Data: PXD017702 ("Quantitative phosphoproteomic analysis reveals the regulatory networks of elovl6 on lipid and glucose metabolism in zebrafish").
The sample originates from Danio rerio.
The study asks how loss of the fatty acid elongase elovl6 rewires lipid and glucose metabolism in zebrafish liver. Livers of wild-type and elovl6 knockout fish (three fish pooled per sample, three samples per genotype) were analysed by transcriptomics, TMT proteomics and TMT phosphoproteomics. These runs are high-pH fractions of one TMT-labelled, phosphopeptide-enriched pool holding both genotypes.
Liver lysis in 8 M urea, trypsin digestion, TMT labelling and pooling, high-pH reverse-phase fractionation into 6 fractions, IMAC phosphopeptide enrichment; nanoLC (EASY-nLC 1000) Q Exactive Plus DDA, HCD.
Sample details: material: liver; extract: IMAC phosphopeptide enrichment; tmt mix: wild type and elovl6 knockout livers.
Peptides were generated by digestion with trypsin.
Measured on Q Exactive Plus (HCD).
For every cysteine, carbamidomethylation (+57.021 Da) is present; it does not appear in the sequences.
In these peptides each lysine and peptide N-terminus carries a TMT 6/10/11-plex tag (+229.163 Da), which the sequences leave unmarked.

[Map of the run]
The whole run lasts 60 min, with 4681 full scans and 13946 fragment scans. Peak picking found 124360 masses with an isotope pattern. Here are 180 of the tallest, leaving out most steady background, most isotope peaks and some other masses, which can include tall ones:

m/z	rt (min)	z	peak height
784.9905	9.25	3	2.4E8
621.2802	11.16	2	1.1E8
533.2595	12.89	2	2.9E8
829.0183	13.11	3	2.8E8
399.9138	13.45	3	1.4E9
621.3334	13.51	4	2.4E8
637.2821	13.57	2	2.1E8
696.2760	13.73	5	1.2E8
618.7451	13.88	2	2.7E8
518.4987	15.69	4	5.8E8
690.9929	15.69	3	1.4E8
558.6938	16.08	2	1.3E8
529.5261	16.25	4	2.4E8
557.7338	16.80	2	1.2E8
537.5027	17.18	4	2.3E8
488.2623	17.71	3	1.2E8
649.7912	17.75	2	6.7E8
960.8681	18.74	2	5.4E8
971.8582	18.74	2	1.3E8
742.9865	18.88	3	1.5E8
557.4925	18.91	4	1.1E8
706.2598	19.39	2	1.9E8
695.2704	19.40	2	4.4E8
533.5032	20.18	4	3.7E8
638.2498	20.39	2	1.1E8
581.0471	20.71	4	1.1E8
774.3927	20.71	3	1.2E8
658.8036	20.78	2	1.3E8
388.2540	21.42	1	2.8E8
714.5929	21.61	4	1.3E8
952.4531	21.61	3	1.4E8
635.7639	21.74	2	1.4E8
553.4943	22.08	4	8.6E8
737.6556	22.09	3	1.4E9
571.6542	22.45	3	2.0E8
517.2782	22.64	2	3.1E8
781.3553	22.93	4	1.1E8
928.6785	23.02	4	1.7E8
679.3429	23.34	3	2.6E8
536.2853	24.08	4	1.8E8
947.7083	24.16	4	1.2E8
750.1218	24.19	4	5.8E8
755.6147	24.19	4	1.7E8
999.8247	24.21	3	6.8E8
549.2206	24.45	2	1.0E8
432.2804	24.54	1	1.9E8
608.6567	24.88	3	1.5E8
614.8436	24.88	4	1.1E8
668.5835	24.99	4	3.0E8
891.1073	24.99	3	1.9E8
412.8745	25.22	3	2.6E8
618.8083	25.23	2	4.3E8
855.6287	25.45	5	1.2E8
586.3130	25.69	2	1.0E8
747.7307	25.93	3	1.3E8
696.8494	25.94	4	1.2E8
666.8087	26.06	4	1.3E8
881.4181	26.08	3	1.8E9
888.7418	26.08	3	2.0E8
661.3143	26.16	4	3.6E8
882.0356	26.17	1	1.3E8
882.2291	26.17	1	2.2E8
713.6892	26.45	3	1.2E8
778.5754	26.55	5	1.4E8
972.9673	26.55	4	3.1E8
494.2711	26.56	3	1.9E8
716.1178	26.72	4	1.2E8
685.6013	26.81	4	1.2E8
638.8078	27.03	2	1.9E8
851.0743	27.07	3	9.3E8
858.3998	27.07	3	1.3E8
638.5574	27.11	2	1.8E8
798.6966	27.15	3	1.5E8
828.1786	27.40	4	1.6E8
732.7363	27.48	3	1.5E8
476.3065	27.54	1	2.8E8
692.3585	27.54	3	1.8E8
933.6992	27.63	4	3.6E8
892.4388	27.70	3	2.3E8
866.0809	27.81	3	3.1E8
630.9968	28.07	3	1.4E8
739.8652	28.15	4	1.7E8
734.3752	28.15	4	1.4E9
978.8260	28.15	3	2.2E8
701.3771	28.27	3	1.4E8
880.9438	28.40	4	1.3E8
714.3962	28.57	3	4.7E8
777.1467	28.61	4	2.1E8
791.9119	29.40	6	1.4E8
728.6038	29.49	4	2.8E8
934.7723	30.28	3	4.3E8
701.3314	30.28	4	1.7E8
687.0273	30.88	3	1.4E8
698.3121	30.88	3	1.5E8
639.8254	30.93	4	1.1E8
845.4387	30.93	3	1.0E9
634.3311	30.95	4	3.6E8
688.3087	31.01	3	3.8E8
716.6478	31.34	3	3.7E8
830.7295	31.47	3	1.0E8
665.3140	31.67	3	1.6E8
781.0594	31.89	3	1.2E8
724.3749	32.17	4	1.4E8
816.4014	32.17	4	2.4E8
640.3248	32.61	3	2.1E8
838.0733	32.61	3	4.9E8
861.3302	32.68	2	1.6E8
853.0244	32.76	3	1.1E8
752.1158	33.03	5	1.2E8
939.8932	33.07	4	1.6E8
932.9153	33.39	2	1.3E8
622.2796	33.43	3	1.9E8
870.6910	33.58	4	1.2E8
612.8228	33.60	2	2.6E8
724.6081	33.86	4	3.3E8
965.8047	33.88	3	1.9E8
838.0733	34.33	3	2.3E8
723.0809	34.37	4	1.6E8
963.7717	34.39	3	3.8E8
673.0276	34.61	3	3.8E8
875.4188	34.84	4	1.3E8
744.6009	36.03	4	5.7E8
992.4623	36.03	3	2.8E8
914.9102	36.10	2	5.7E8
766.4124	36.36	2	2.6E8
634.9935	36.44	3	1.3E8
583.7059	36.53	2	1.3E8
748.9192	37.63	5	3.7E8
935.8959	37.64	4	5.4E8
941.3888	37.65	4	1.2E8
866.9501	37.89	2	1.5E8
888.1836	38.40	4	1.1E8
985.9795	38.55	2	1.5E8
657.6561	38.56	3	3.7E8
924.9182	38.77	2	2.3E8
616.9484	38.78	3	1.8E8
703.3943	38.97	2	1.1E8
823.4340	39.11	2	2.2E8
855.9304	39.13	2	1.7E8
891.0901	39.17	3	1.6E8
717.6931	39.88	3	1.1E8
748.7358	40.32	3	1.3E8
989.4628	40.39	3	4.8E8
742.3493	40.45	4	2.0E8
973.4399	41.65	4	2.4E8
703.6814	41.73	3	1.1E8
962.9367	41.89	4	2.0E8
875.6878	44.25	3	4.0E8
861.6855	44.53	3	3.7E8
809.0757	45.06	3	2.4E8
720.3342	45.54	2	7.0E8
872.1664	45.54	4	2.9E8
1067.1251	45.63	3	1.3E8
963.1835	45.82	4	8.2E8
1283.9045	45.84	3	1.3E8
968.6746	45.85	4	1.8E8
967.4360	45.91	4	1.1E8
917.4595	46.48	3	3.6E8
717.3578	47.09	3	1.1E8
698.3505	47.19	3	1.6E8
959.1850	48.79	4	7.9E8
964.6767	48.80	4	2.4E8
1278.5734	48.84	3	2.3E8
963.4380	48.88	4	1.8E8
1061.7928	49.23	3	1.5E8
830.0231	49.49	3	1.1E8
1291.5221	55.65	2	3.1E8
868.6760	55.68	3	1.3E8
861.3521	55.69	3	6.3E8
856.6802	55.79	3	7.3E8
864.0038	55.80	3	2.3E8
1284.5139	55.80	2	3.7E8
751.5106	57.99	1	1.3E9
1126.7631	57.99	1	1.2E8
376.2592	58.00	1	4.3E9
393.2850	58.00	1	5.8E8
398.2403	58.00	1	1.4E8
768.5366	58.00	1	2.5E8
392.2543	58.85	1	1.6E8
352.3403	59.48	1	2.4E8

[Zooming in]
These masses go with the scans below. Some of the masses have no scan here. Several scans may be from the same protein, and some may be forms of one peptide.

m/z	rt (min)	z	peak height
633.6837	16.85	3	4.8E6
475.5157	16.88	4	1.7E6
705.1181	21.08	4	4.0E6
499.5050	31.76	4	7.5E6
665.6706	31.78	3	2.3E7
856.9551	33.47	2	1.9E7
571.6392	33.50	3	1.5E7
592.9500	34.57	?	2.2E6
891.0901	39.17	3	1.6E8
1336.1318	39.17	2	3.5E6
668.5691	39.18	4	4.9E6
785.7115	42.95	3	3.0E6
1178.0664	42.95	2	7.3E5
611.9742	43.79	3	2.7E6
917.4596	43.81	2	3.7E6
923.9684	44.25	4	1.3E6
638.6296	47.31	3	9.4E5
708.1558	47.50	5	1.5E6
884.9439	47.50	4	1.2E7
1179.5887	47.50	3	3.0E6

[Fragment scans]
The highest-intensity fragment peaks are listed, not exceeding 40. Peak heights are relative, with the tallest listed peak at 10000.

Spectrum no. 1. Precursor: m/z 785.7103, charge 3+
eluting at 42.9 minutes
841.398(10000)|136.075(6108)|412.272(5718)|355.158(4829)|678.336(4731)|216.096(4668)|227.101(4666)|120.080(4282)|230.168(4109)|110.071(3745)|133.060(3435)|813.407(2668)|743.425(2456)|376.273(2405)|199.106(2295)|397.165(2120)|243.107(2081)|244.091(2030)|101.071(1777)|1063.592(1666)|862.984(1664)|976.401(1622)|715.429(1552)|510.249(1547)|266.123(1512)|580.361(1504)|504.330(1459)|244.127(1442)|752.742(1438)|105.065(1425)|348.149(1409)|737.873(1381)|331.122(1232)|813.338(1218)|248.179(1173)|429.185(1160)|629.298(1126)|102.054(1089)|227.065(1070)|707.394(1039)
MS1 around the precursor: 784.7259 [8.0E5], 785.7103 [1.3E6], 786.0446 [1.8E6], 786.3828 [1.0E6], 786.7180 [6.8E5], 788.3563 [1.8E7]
Fragment matches:
  133.060 y1+ +N
  348.149 y3+ +SQ
  397.165 b1+ +S[+79.9663]
  510.249 b2+ +L
  678.336 b4+ +PA
  841.398 b5+ +Y
  243.107 y2-H2O+
  244.091 y2-NH3+
  331.122 y3-NH3+
  412.272 b2-H3PO4+
  580.361 b4-H3PO4+
  743.425 b5-H3PO4+
  813.407 a5+
  199.106 internal PE-CO
  216.096 internal SQ
  227.101 internal PE
  266.123 internal HQ
  355.158 internal PEQ
  429.185 internal YHQ
  101.071 Q immonium
  102.054 E immonium
  110.071 H immonium
  136.075 Y immonium
  230.168 intact tag
Call: S[+79.9663]LPAYPEQASLYHQISQN - high
Protein: Protein phosphatase 1 regulatory subunit 3G (si:ch211-152c8.5, A0A8M2B9X2)

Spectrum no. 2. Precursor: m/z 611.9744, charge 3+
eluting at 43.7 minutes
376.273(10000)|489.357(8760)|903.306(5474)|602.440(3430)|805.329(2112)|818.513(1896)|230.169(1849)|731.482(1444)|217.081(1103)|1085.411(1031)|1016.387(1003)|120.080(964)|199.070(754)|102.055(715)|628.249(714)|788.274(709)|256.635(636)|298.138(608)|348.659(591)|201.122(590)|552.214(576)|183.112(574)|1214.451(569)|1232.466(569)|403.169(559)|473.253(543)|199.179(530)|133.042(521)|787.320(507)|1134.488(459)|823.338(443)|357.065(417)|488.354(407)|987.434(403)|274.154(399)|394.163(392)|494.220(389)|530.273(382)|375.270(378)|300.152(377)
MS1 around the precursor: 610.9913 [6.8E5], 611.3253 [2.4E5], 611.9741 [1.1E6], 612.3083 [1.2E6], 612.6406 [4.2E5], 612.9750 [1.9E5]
Fragment matches:
  376.273 y1+ +K
  489.357 y2+ +I
  602.440 y3+ +L
  731.482 y4+ +E
  818.513 y5+ +S
  628.249 b4+
  788.274 b5+ +C
  903.306 b6+ +D
  1016.387 b7+ +L
  1232.466 b9+ +SE
  473.253 b3-H3PO4+
  530.273 b4-H3PO4+
  805.329 b6-H3PO4+
  1085.411 b8-H2O+
  1134.488 b9-H3PO4+
  1214.451 b9-H2O+
  183.112 internal LS-H2O
  199.070 internal SE-H2O
  201.122 internal LS
  217.081 internal SE
  102.055 E immonium
  133.042 C(cam) immonium
  230.169 intact tag
Call: SS[+79.9663]SGCDLSELIK - low / S[+79.9663]SSGCDLSELIK - very low / SSS[+79.9663]GCDLSELIK - very low
The fragments leave the site open.
Protein: Vascular endothelial growth factor receptor kdr-like (kdrl, Q8AXB3)

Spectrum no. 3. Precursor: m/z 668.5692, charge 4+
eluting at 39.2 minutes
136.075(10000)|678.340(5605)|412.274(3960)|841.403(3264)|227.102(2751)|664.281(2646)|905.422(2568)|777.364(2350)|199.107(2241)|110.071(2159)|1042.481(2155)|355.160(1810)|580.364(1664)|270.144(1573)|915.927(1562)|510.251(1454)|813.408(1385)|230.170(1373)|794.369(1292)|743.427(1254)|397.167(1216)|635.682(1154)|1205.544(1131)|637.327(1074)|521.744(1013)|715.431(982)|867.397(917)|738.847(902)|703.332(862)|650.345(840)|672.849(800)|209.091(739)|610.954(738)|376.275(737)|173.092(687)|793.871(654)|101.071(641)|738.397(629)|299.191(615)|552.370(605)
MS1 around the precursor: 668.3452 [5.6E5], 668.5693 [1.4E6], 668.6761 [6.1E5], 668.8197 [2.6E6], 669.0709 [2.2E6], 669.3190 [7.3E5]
Relative to scan 1, the neutral mass is about 316.14 Da heavier. The peaks in common include scan 1's b1+, b2+, b4+ and b5+. Moved by the same mass: that scan's y3+ to 664.281 (y5+ here).
Fragment matches:
  664.281 y5+
  777.364 y6+ +I
  905.422 y7+ +Q
  1042.481 y8+ +H
  521.744 y8++
  1205.544 y9+ +Y
  703.332 y11++ +SL
  738.847 y12++ +A
  867.397 y14++ +EQ
  915.927 y15++ +P
  610.954 y15+++
  397.167 b1+ +S[+79.9663]
  510.251 b2+ +L
  678.340 b4+ +PA
  841.403 b5+ +Y
  793.871 y13-H2O++
  794.369 y13-NH3++
  412.274 b2-H3PO4+
  580.364 b4-H3PO4+
  743.427 b5-H3PO4+
  650.345 a4+
  813.408 a5+
  199.107 internal PE-CO
  209.091 internal PE-H2O
  227.102 internal PE
  355.160 internal PEQ
  101.071 Q immonium
  110.071 H immonium
  136.075 Y immonium
  230.170 intact tag
Call: S[+79.9663]LPAYPEQASLYHQISQNCR - very high
Protein: Protein phosphatase 1 regulatory subunit 3G (si:ch211-152c8.5, A0A8M2B9X2)

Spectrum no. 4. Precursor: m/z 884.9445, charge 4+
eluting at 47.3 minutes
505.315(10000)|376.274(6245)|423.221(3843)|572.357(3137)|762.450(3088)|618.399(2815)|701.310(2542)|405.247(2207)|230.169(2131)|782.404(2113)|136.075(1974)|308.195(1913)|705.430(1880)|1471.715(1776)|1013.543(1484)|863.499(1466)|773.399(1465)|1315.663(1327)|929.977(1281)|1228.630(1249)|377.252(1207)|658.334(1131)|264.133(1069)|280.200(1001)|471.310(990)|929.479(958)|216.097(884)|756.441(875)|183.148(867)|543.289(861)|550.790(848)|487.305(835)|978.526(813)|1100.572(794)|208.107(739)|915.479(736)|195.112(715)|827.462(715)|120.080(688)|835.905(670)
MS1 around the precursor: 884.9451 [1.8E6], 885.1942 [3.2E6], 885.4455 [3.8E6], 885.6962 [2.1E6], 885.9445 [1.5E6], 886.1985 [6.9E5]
Fragment matches:
  376.274 y1+ +K
  505.315 y2+ +E
  618.399 y3+ +L
  705.430 y4+ +S
  762.450 y5+ +G
  863.499 y6+ +T
  978.526 y7+ +D
  782.404 y12++
  471.310 b2+ +LQ
  572.357 b3+ +T
  756.441 b5+ +PS
  1013.543 b7+ +EQ
  1100.572 b8+ +S
  1228.630 b9+ +Q
  1315.663 b10+ +S
  487.305 y2-H2O+
  773.399 y12-H2O++
  1471.715 b12-H3PO4+
  195.112 internal PP
  216.097 internal QS
  308.195 internal PPL
  405.247 internal PPPL
  423.221 internal PPID
  701.310 internal PPIDYD
  136.075 Y immonium
  230.169 intact tag
Call: LQTPSEQSQSSS[+79.9663]PPPLPPIDYDTGSLEK - high / LQTPSEQSQSS[+79.9663]SPPPLPPIDYDTGSLEK - very low
The fragments leave the site open.
Protein: Tyrosine-protein phosphatase non-receptor type 13 isoform X1 (ptpn13, A0AB32T9N8)

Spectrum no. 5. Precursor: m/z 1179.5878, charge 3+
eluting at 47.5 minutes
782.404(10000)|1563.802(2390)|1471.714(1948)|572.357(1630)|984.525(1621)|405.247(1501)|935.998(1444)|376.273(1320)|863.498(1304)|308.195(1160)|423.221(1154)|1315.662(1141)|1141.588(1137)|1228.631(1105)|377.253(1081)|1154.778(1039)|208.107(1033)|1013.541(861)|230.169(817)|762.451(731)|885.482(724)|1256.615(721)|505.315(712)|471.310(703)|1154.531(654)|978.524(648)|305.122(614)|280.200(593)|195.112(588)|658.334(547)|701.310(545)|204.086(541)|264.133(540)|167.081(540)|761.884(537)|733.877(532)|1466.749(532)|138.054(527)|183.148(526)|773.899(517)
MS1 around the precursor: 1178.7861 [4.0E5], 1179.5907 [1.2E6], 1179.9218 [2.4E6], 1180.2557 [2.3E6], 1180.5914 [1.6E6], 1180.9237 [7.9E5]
Same neutral mass as scan 4, at another charge and at about the same time. The peaks in common include that scan's b9+, b10+, y1+, y2+, y5+, y6+, y7+ and y12++.
Fragment matches:
  376.273 y1+ +K
  505.315 y2+ +E
  762.451 y5+ +GSL
  863.498 y6+ +T
  978.524 y7+ +D
  1141.588 y8+ +Y
  1256.615 y9+ +D
  1466.749 y11+ +PI
  733.877 y11++
  1563.802 y12+ +P
  782.404 y12++
  935.998 y15++ +PPL
  984.525 y16++ +P
  471.310 b2+ +LQ
  572.357 b3+ +T
  885.482 b6+ +PSE
  1013.541 b7+ +Q
  1228.631 b9+ +SQ
  1315.662 b10+ +S
  1471.714 b12-H3PO4+
  195.112 internal PP
  308.195 internal PPL
  405.247 internal PPPL
  423.221 internal PPID
  701.310 internal PPIDYD
  230.169 intact tag
Call: LQTPSEQSQSSS[+79.9663]PPPLPPIDYDTGSLEK - high / LQTPSEQSQSS[+79.9663]SPPPLPPIDYDTGSLEK - very low
The fragments leave the site open.
Protein: Tyrosine-protein phosphatase non-receptor type 13 isoform X1 (ptpn13, A0AB32T9N8)

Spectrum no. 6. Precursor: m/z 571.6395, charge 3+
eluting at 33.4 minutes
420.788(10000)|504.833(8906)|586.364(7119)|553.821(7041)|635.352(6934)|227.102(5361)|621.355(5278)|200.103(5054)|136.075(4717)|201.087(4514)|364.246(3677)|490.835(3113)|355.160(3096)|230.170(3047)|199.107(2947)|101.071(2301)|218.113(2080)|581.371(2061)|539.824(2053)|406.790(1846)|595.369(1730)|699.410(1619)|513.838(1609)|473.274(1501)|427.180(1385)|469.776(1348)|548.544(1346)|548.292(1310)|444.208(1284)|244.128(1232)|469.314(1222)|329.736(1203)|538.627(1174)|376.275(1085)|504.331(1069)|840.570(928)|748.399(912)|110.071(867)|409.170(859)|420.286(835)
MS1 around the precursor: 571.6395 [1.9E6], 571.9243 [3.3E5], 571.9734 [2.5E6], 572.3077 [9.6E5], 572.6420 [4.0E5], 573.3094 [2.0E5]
Fragment matches:
  218.113 y2+ +QA
  444.208 y4+ +PE
  329.736 b2++ +AK
  469.776 b4++ +S[+79.9663]L
  553.821 b6++ +PA
  635.352 b7++ +Y
  748.399 b9++ +PE
  200.103 y2-H2O+
  201.087 y2-NH3+
  427.180 y4-NH3+
  364.246 b3-H3PO4++
  840.570 b4-H3PO4+
  420.788 b4-H3PO4++
  469.314 b5-H3PO4++
  504.833 b6-H3PO4++
  586.364 b7-H3PO4++
  699.410 b9-H3PO4++
  199.107 internal PE-CO
  227.102 internal PE
  355.160 internal PEQ
  101.071 Q immonium
  136.075 Y immonium
  230.170 intact tag
Call: AKS[+79.9663]LPAYPEQA - very high
Protein: Protein phosphatase 1 regulatory subunit 3G (si:ch211-152c8.5, A0A8M2B9X2)

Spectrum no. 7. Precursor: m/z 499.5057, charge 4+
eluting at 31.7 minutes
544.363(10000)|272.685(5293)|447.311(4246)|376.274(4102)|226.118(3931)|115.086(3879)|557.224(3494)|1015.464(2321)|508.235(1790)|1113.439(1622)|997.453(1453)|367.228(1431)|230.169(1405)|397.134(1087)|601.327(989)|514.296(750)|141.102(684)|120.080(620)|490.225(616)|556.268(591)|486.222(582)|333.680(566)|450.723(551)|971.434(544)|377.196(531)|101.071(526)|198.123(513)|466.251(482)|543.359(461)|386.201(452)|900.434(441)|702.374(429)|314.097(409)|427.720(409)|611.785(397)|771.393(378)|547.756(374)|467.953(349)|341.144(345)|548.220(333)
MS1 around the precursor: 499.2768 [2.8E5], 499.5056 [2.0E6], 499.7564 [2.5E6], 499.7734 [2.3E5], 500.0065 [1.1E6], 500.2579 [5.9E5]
Fragment matches:
  376.274 y1+ +K
  447.311 y2+ +A
  544.363 y3+ +P
  272.685 y3++
  367.228 b1+ +H
  514.296 b2+ +F
  601.327 b3+ +S
  702.374 b4+ +T
  1113.439 b7+ +S[+79.9663]ED
  557.224 b7++
  771.393 b5-H3PO4+
  386.201 b5-H3PO4++
  900.434 b6-H3PO4+
  450.723 b6-H3PO4++
  1015.464 b7-H3PO4+
  508.235 b7-H3PO4++
  548.220 b7-H2O++
  198.123 internal PQ-CO
  226.118 internal PQ
  341.144 internal DPQ
  101.071 Q immonium
  120.080 F immonium
  230.169 intact tag
Call: HFSTS[+79.9663]EDPQIPAK - high
Protein: Protein phosphatase 1 regulatory subunit 3G (si:ch211-152c8.5, A0A8M2B9X2)

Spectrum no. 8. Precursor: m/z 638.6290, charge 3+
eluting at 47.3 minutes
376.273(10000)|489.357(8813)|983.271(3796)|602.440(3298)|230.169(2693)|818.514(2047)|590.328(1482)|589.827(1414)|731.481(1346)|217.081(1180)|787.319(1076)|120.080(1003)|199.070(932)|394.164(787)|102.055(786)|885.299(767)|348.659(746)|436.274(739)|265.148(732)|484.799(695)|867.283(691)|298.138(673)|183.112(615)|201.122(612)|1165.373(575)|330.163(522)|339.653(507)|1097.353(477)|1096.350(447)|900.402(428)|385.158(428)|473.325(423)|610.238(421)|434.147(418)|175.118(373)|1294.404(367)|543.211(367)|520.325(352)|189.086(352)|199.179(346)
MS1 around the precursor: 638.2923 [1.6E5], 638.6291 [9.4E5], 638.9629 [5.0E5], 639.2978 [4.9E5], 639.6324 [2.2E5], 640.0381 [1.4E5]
Fragment matches:
  376.273 y1+ +K
  489.357 y2+ +I
  602.440 y3+ +L
  731.481 y4+ +E
  818.514 y5+ +S
  983.271 b6+
  1096.350 b7+ +L
  610.238 b4-H3PO4+
  885.299 b6-H3PO4+
  1165.373 b8-H2O+
  183.112 internal LS-H2O
  189.086 internal SE-CO
  199.070 internal SE-H2O
  201.122 internal LS
  217.081 internal SE
  330.163 internal LSE
  102.055 E immonium
  230.169 intact tag
  1097.353 b7+ isotope
Call: S[+79.9663]SS[+79.9663]GCDLSELIK - very low / S[+79.9663]S[+79.9663]SGCDLSELIK - very low / SS[+79.9663]S[+79.9663]GCDLSELIK - very low
The fragments leave the site open.
Protein: Vascular endothelial growth factor receptor kdr-like (kdrl, Q8AXB3)

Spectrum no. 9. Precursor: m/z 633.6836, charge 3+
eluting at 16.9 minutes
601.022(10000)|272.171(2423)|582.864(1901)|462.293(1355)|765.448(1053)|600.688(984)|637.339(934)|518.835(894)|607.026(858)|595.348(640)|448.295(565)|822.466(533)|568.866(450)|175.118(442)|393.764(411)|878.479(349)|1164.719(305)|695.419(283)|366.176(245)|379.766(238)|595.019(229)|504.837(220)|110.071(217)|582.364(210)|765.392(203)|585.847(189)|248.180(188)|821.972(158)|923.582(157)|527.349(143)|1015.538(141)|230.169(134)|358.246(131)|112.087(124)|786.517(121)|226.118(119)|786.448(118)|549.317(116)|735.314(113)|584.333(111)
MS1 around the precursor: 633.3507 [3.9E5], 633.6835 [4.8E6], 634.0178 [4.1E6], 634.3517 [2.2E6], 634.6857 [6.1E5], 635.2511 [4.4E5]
Fragment matches:
  175.118 y1+ +R
  272.171 y2+ +P
  735.314 y6+
  358.246 b2++ +KQ
  786.517 b3+ +A
  393.764 b3++
  923.582 b4+ +H
  462.293 b4++
  518.835 b5++ +L
  1164.719 b6+ +Q
  582.864 b6++
  695.419 b8++ +PQ
  637.339 y6-H3PO4+
  765.392 y7-H3PO4+
  878.479 y8-H3PO4+
  1015.538 y9-H3PO4+
  765.448 b10-H3PO4++
  601.022 parent-H3PO4+++
  226.118 internal QP
  110.071 H immonium
  112.087 R-NH3 immonium
  230.169 intact tag
Call: KQAHLQPQAS[+79.9663]PR - very high
Protein: Tyrosine-protein phosphatase non-receptor type 13 isoform X1 (ptpn13, A0AB32T9N8)

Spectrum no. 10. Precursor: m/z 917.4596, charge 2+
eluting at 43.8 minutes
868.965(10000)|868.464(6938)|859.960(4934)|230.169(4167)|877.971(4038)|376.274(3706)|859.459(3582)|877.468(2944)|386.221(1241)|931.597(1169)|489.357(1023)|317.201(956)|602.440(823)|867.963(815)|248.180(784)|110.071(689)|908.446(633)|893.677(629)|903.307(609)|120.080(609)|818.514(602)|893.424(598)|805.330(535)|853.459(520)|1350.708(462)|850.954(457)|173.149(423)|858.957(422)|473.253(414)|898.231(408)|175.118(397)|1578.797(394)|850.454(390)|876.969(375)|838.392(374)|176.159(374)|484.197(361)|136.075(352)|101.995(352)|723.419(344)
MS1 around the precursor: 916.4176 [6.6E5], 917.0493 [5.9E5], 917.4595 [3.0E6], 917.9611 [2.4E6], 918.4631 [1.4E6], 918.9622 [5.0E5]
Fragment matches:
  376.274 y1+ +K
  489.357 y2+ +I
  602.440 y3+ +L
  818.514 y5+ +SE
  931.597 y6+ +L
  1350.708 y10+
  317.201 b1+ +S
  484.197 b2+ +S[+79.9663]
  903.307 b6+
  386.221 b2-H3PO4+
  473.253 b3-H3PO4+
  805.330 b6-H3PO4+
  868.464 parent-H3PO4++
  908.446 parent-H2O++
  230.169 intact tag
  868.965 parent-H3PO4++ isotope
Call: SS[+79.9663]SGCDLSELIK - high
Protein: Vascular endothelial growth factor receptor kdr-like (kdrl, Q8AXB3)

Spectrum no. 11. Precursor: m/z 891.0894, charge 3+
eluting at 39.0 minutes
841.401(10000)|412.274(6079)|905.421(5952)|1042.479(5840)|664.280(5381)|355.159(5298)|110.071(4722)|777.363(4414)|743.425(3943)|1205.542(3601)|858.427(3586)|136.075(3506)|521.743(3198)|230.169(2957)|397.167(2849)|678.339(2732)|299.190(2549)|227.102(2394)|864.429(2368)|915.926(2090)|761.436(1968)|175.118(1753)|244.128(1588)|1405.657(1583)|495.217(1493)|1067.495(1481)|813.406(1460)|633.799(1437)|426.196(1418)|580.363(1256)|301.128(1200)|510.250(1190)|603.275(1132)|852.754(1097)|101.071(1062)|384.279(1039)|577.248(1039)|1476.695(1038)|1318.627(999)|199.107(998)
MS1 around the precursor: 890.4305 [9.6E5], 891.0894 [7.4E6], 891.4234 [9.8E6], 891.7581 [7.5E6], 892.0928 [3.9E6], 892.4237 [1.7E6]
The same neutral mass as scan 3, at another charge and at about the same time. Shared peaks include scan 3's b5+, y5+, y6+, y7+, y8+, y8++, y9+ and y15++.
Fragment matches:
  175.118 y1+ +R
  577.248 y4+ +QNC
  664.280 y5+ +S
  777.363 y6+ +I
  905.421 y7+ +Q
  1042.479 y8+ +H
  521.743 y8++
  1205.542 y9+ +Y
  603.275 y9++
  1318.627 y10+ +L
  1405.657 y11+ +S
  1476.695 y12+ +A
  915.926 y15++ +PEQ
  397.167 b1+ +S[+79.9663]
  510.250 b2+ +L
  678.339 b4+ +PA
  841.401 b5+ +Y
  1067.495 b7+ +PE
  412.274 b2-H3PO4+
  580.363 b4-H3PO4+
  743.425 b5-H3PO4+
  813.406 a5+
  858.427 parent-H3PO4+++
  199.107 internal PE-CO
  227.102 internal PE
  301.128 internal YH
  355.159 internal PEQ
  426.196 internal PEQA
  101.071 Q immonium
  110.071 H immonium
  136.075 Y immonium
  230.169 intact tag
Call: S[+79.9663]LPAYPEQASLYHQISQNCR - very high
Protein: Protein phosphatase 1 regulatory subunit 3G (si:ch211-152c8.5, A0A8M2B9X2)

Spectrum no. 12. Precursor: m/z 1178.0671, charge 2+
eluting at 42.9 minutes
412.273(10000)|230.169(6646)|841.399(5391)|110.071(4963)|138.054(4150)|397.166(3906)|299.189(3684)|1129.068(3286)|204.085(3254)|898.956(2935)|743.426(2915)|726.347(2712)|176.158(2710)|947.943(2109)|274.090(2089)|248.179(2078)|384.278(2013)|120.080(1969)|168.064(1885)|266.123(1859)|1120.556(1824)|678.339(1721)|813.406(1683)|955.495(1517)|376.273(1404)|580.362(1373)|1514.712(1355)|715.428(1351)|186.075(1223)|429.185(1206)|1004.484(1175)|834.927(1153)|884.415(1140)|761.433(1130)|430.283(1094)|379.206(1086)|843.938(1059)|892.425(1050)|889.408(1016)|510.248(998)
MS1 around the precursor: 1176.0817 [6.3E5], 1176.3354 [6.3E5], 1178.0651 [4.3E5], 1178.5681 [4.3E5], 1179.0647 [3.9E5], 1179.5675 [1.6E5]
The same neutral mass as scan 1, in a different charge state and at about the same time. The peaks in common include that scan's b1+, b2+, b4+ and b5+.
Fragment matches:
  726.347 y6+
  889.408 y7+ +Y
  1514.712 y13+
  397.166 b1+ +S[+79.9663]
  510.248 b2+ +L
  678.339 b4+ +PA
  841.399 b5+ +Y
  947.943 b14++
  1004.484 b15++ +I
  412.273 b2-H3PO4+
  580.362 b4-H3PO4+
  743.426 b5-H3PO4+
  834.927 b13-H3PO4++
  898.956 b14-H3PO4++
  955.495 b15-H3PO4++
  813.406 a5+
  1129.068 parent-H3PO4++
  266.123 internal HQ
  379.206 internal HQI
  429.185 internal YHQ
  110.071 H immonium
  230.169 intact tag
Call: S[+79.9663]LPAYPEQASLYHQISQN - very high
Protein: Protein phosphatase 1 regulatory subunit 3G (si:ch211-152c8.5, A0A8M2B9X2)

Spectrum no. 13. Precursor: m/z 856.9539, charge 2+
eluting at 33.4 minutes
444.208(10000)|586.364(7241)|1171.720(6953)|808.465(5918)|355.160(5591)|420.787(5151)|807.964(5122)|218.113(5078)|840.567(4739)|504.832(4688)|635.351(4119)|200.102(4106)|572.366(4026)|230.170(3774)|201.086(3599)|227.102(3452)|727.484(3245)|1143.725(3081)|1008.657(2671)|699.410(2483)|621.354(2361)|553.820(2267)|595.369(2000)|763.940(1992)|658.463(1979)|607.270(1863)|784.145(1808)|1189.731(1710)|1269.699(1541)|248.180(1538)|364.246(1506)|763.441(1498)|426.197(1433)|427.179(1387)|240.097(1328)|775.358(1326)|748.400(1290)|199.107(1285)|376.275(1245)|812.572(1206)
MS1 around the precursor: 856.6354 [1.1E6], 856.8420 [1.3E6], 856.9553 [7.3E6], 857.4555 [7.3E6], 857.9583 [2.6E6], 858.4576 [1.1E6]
The same neutral mass as scan 6, in a different charge state and at about the same time. The peaks in common include that scan's b6++, b7++, b9++, y2+ and y4+.
Fragment matches:
  218.113 y2+ +QA
  444.208 y4+ +PE
  607.270 y5+ +Y
  775.358 y7+ +PA
  658.463 b2+ +AK
  553.820 b6++
  1269.699 b7+ +Y
  635.351 b7++
  748.400 b9++ +PE
  200.102 y2-H2O+
  201.086 y2-NH3+
  426.197 y4-H2O+
  427.179 y4-NH3+
  727.484 b3-H3PO4+
  840.567 b4-H3PO4+
  1008.657 b6-H3PO4+
  504.832 b6-H3PO4++
  1171.720 b7-H3PO4+
  586.364 b7-H3PO4++
  699.410 b9-H3PO4++
  763.441 b10-H3PO4++
  807.964 parent-H3PO4++
  199.107 internal PE-CO
  227.102 internal PE
  355.160 internal PEQ
  230.170 intact tag
  763.940 b10-H3PO4++ isotope
  808.465 parent-H3PO4++ isotope
Call: AKS[+79.9663]LPAYPEQA - very high
Protein: Protein phosphatase 1 regulatory subunit 3G (si:ch211-152c8.5, A0A8M2B9X2)

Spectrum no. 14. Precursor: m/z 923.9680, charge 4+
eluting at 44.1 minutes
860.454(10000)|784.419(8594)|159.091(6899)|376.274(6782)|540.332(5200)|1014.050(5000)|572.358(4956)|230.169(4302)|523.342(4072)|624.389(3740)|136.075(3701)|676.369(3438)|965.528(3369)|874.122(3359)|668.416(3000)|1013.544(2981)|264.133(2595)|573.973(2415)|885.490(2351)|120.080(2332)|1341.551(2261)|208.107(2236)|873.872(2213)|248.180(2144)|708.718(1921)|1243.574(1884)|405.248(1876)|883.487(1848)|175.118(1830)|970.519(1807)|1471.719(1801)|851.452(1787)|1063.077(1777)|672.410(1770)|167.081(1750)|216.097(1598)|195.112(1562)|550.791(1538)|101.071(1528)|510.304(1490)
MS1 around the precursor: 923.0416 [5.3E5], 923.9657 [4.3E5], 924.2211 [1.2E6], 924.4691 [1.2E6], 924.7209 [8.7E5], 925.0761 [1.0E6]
Fragment matches:
  175.118 y1+ +R
  510.304 y7++
  860.454 y13++
  573.973 y13+++
  965.528 y15++ +PL
  1014.050 y16++ +P
  676.369 y16+++
  708.718 y17+++ +P
  572.358 b3+ +LQT
  885.490 b6+ +PSE
  1013.544 b7+ +Q
  851.452 y13-H2O++
  1471.719 b12-H3PO4+
  405.248 internal PPPL
  101.071 Q immonium
  136.075 Y immonium
  230.169 intact tag
Call: LQTPSEQSQSSS[+79.9663]PPPLPPIDYDTGSLEKR - low / LQTPSEQSQSS[+79.9663]SPPPLPPIDYDTGSLEKR - very low / LQTPSEQSQS[+79.9663]SSPPPLPPIDYDTGSLEKR - very low
The fragments leave the site open.
Protein: Tyrosine-protein phosphatase non-receptor type 13 isoform X1 (ptpn13, A0AB32T9N8)

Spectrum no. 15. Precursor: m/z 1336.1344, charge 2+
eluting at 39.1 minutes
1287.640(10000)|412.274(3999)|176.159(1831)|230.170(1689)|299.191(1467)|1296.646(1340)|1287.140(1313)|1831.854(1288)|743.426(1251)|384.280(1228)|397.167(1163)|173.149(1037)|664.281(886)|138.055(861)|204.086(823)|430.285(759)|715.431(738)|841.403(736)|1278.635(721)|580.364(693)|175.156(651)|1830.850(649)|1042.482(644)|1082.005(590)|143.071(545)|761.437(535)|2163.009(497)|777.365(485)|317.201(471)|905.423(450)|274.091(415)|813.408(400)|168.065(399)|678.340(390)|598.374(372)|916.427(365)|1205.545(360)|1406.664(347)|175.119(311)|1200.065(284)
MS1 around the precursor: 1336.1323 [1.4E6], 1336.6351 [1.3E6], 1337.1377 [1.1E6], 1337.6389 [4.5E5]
The same neutral mass as scan 3, at another charge and at about the same time. Recurring here: scan 3's b1+, b4+, b5+, y5+, y6+, y7+, y8+ and y9+.
Fragment matches:
  175.119 y1+ +R
  664.281 y5+
  777.365 y6+ +I
  905.423 y7+ +Q
  1042.482 y8+ +H
  1205.545 y9+ +Y
  1830.850 y15+
  397.167 b1+ +S[+79.9663]
  678.340 b4+ +LPA
  841.403 b5+ +Y
  412.274 b2-H3PO4+
  580.364 b4-H3PO4+
  743.426 b5-H3PO4+
  813.408 a5+
  1287.140 parent-H3PO4++
  230.170 intact tag
  1831.854 y15+ isotope
Call: S[+79.9663]LPAYPEQASLYHQISQNCR - very high
Protein: Protein phosphatase 1 regulatory subunit 3G (si:ch211-152c8.5, A0A8M2B9X2)

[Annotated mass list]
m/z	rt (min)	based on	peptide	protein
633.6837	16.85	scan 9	KQAHLQPQAS[+79.9663]PR	ptpn13
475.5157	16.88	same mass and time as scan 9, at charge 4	KQAHLQPQAS[+79.9663]PR	ptpn13
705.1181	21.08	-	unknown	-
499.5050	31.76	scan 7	HFSTS[+79.9663]EDPQIPAK	si:ch211-152c8.5
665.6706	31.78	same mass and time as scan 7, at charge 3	HFSTS[+79.9663]EDPQIPAK	si:ch211-152c8.5
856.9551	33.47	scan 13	AKS[+79.9663]LPAYPEQA	si:ch211-152c8.5
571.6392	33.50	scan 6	AKS[+79.9663]LPAYPEQA	si:ch211-152c8.5
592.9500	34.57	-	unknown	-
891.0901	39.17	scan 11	S[+79.9663]LPAYPEQASLYHQISQNCR	si:ch211-152c8.5
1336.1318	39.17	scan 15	S[+79.9663]LPAYPEQASLYHQISQNCR	si:ch211-152c8.5
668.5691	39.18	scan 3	S[+79.9663]LPAYPEQASLYHQISQNCR	si:ch211-152c8.5
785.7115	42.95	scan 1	S[+79.9663]LPAYPEQASLYHQISQN	si:ch211-152c8.5
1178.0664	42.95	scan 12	S[+79.9663]LPAYPEQASLYHQISQN	si:ch211-152c8.5
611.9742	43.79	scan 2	SS[+79.9663]SGCDLSELIK (site uncertain)	kdrl
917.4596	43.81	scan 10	SS[+79.9663]SGCDLSELIK	kdrl
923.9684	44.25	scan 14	LQTPSEQSQSSS[+79.9663]PPPLPPIDYDTGSLEKR (site uncertain)	ptpn13
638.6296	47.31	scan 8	S[+79.9663]SS[+79.9663]GCDLSELIK (site uncertain)	kdrl
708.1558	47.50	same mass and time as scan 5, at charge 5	LQTPSEQSQSSS[+79.9663]PPPLPPIDYDTGSLEK (site uncertain)	ptpn13
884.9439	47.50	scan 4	LQTPSEQSQSSS[+79.9663]PPPLPPIDYDTGSLEK (site uncertain)	ptpn13
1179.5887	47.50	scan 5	LQTPSEQSQSSS[+79.9663]PPPLPPIDYDTGSLEK (site uncertain)	ptpn13

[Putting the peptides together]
- Scans 1, 3, 6, 7, 11, 12, 13 and 15: 4 peptides of Protein phosphatase 1 regulatory subunit 3G (si:ch211-152c8.5, A0A8M2B9X2). These scans cover residues 71-92 and 110-122 of its 285 residues.
- Scans 4, 5, 9 and 14: 3 peptides of Tyrosine-protein phosphatase non-receptor type 13 isoform X1 (ptpn13, A0AB32T9N8). These scans cover residues 1608-1619 and 2109-2137 of its 2525 residues.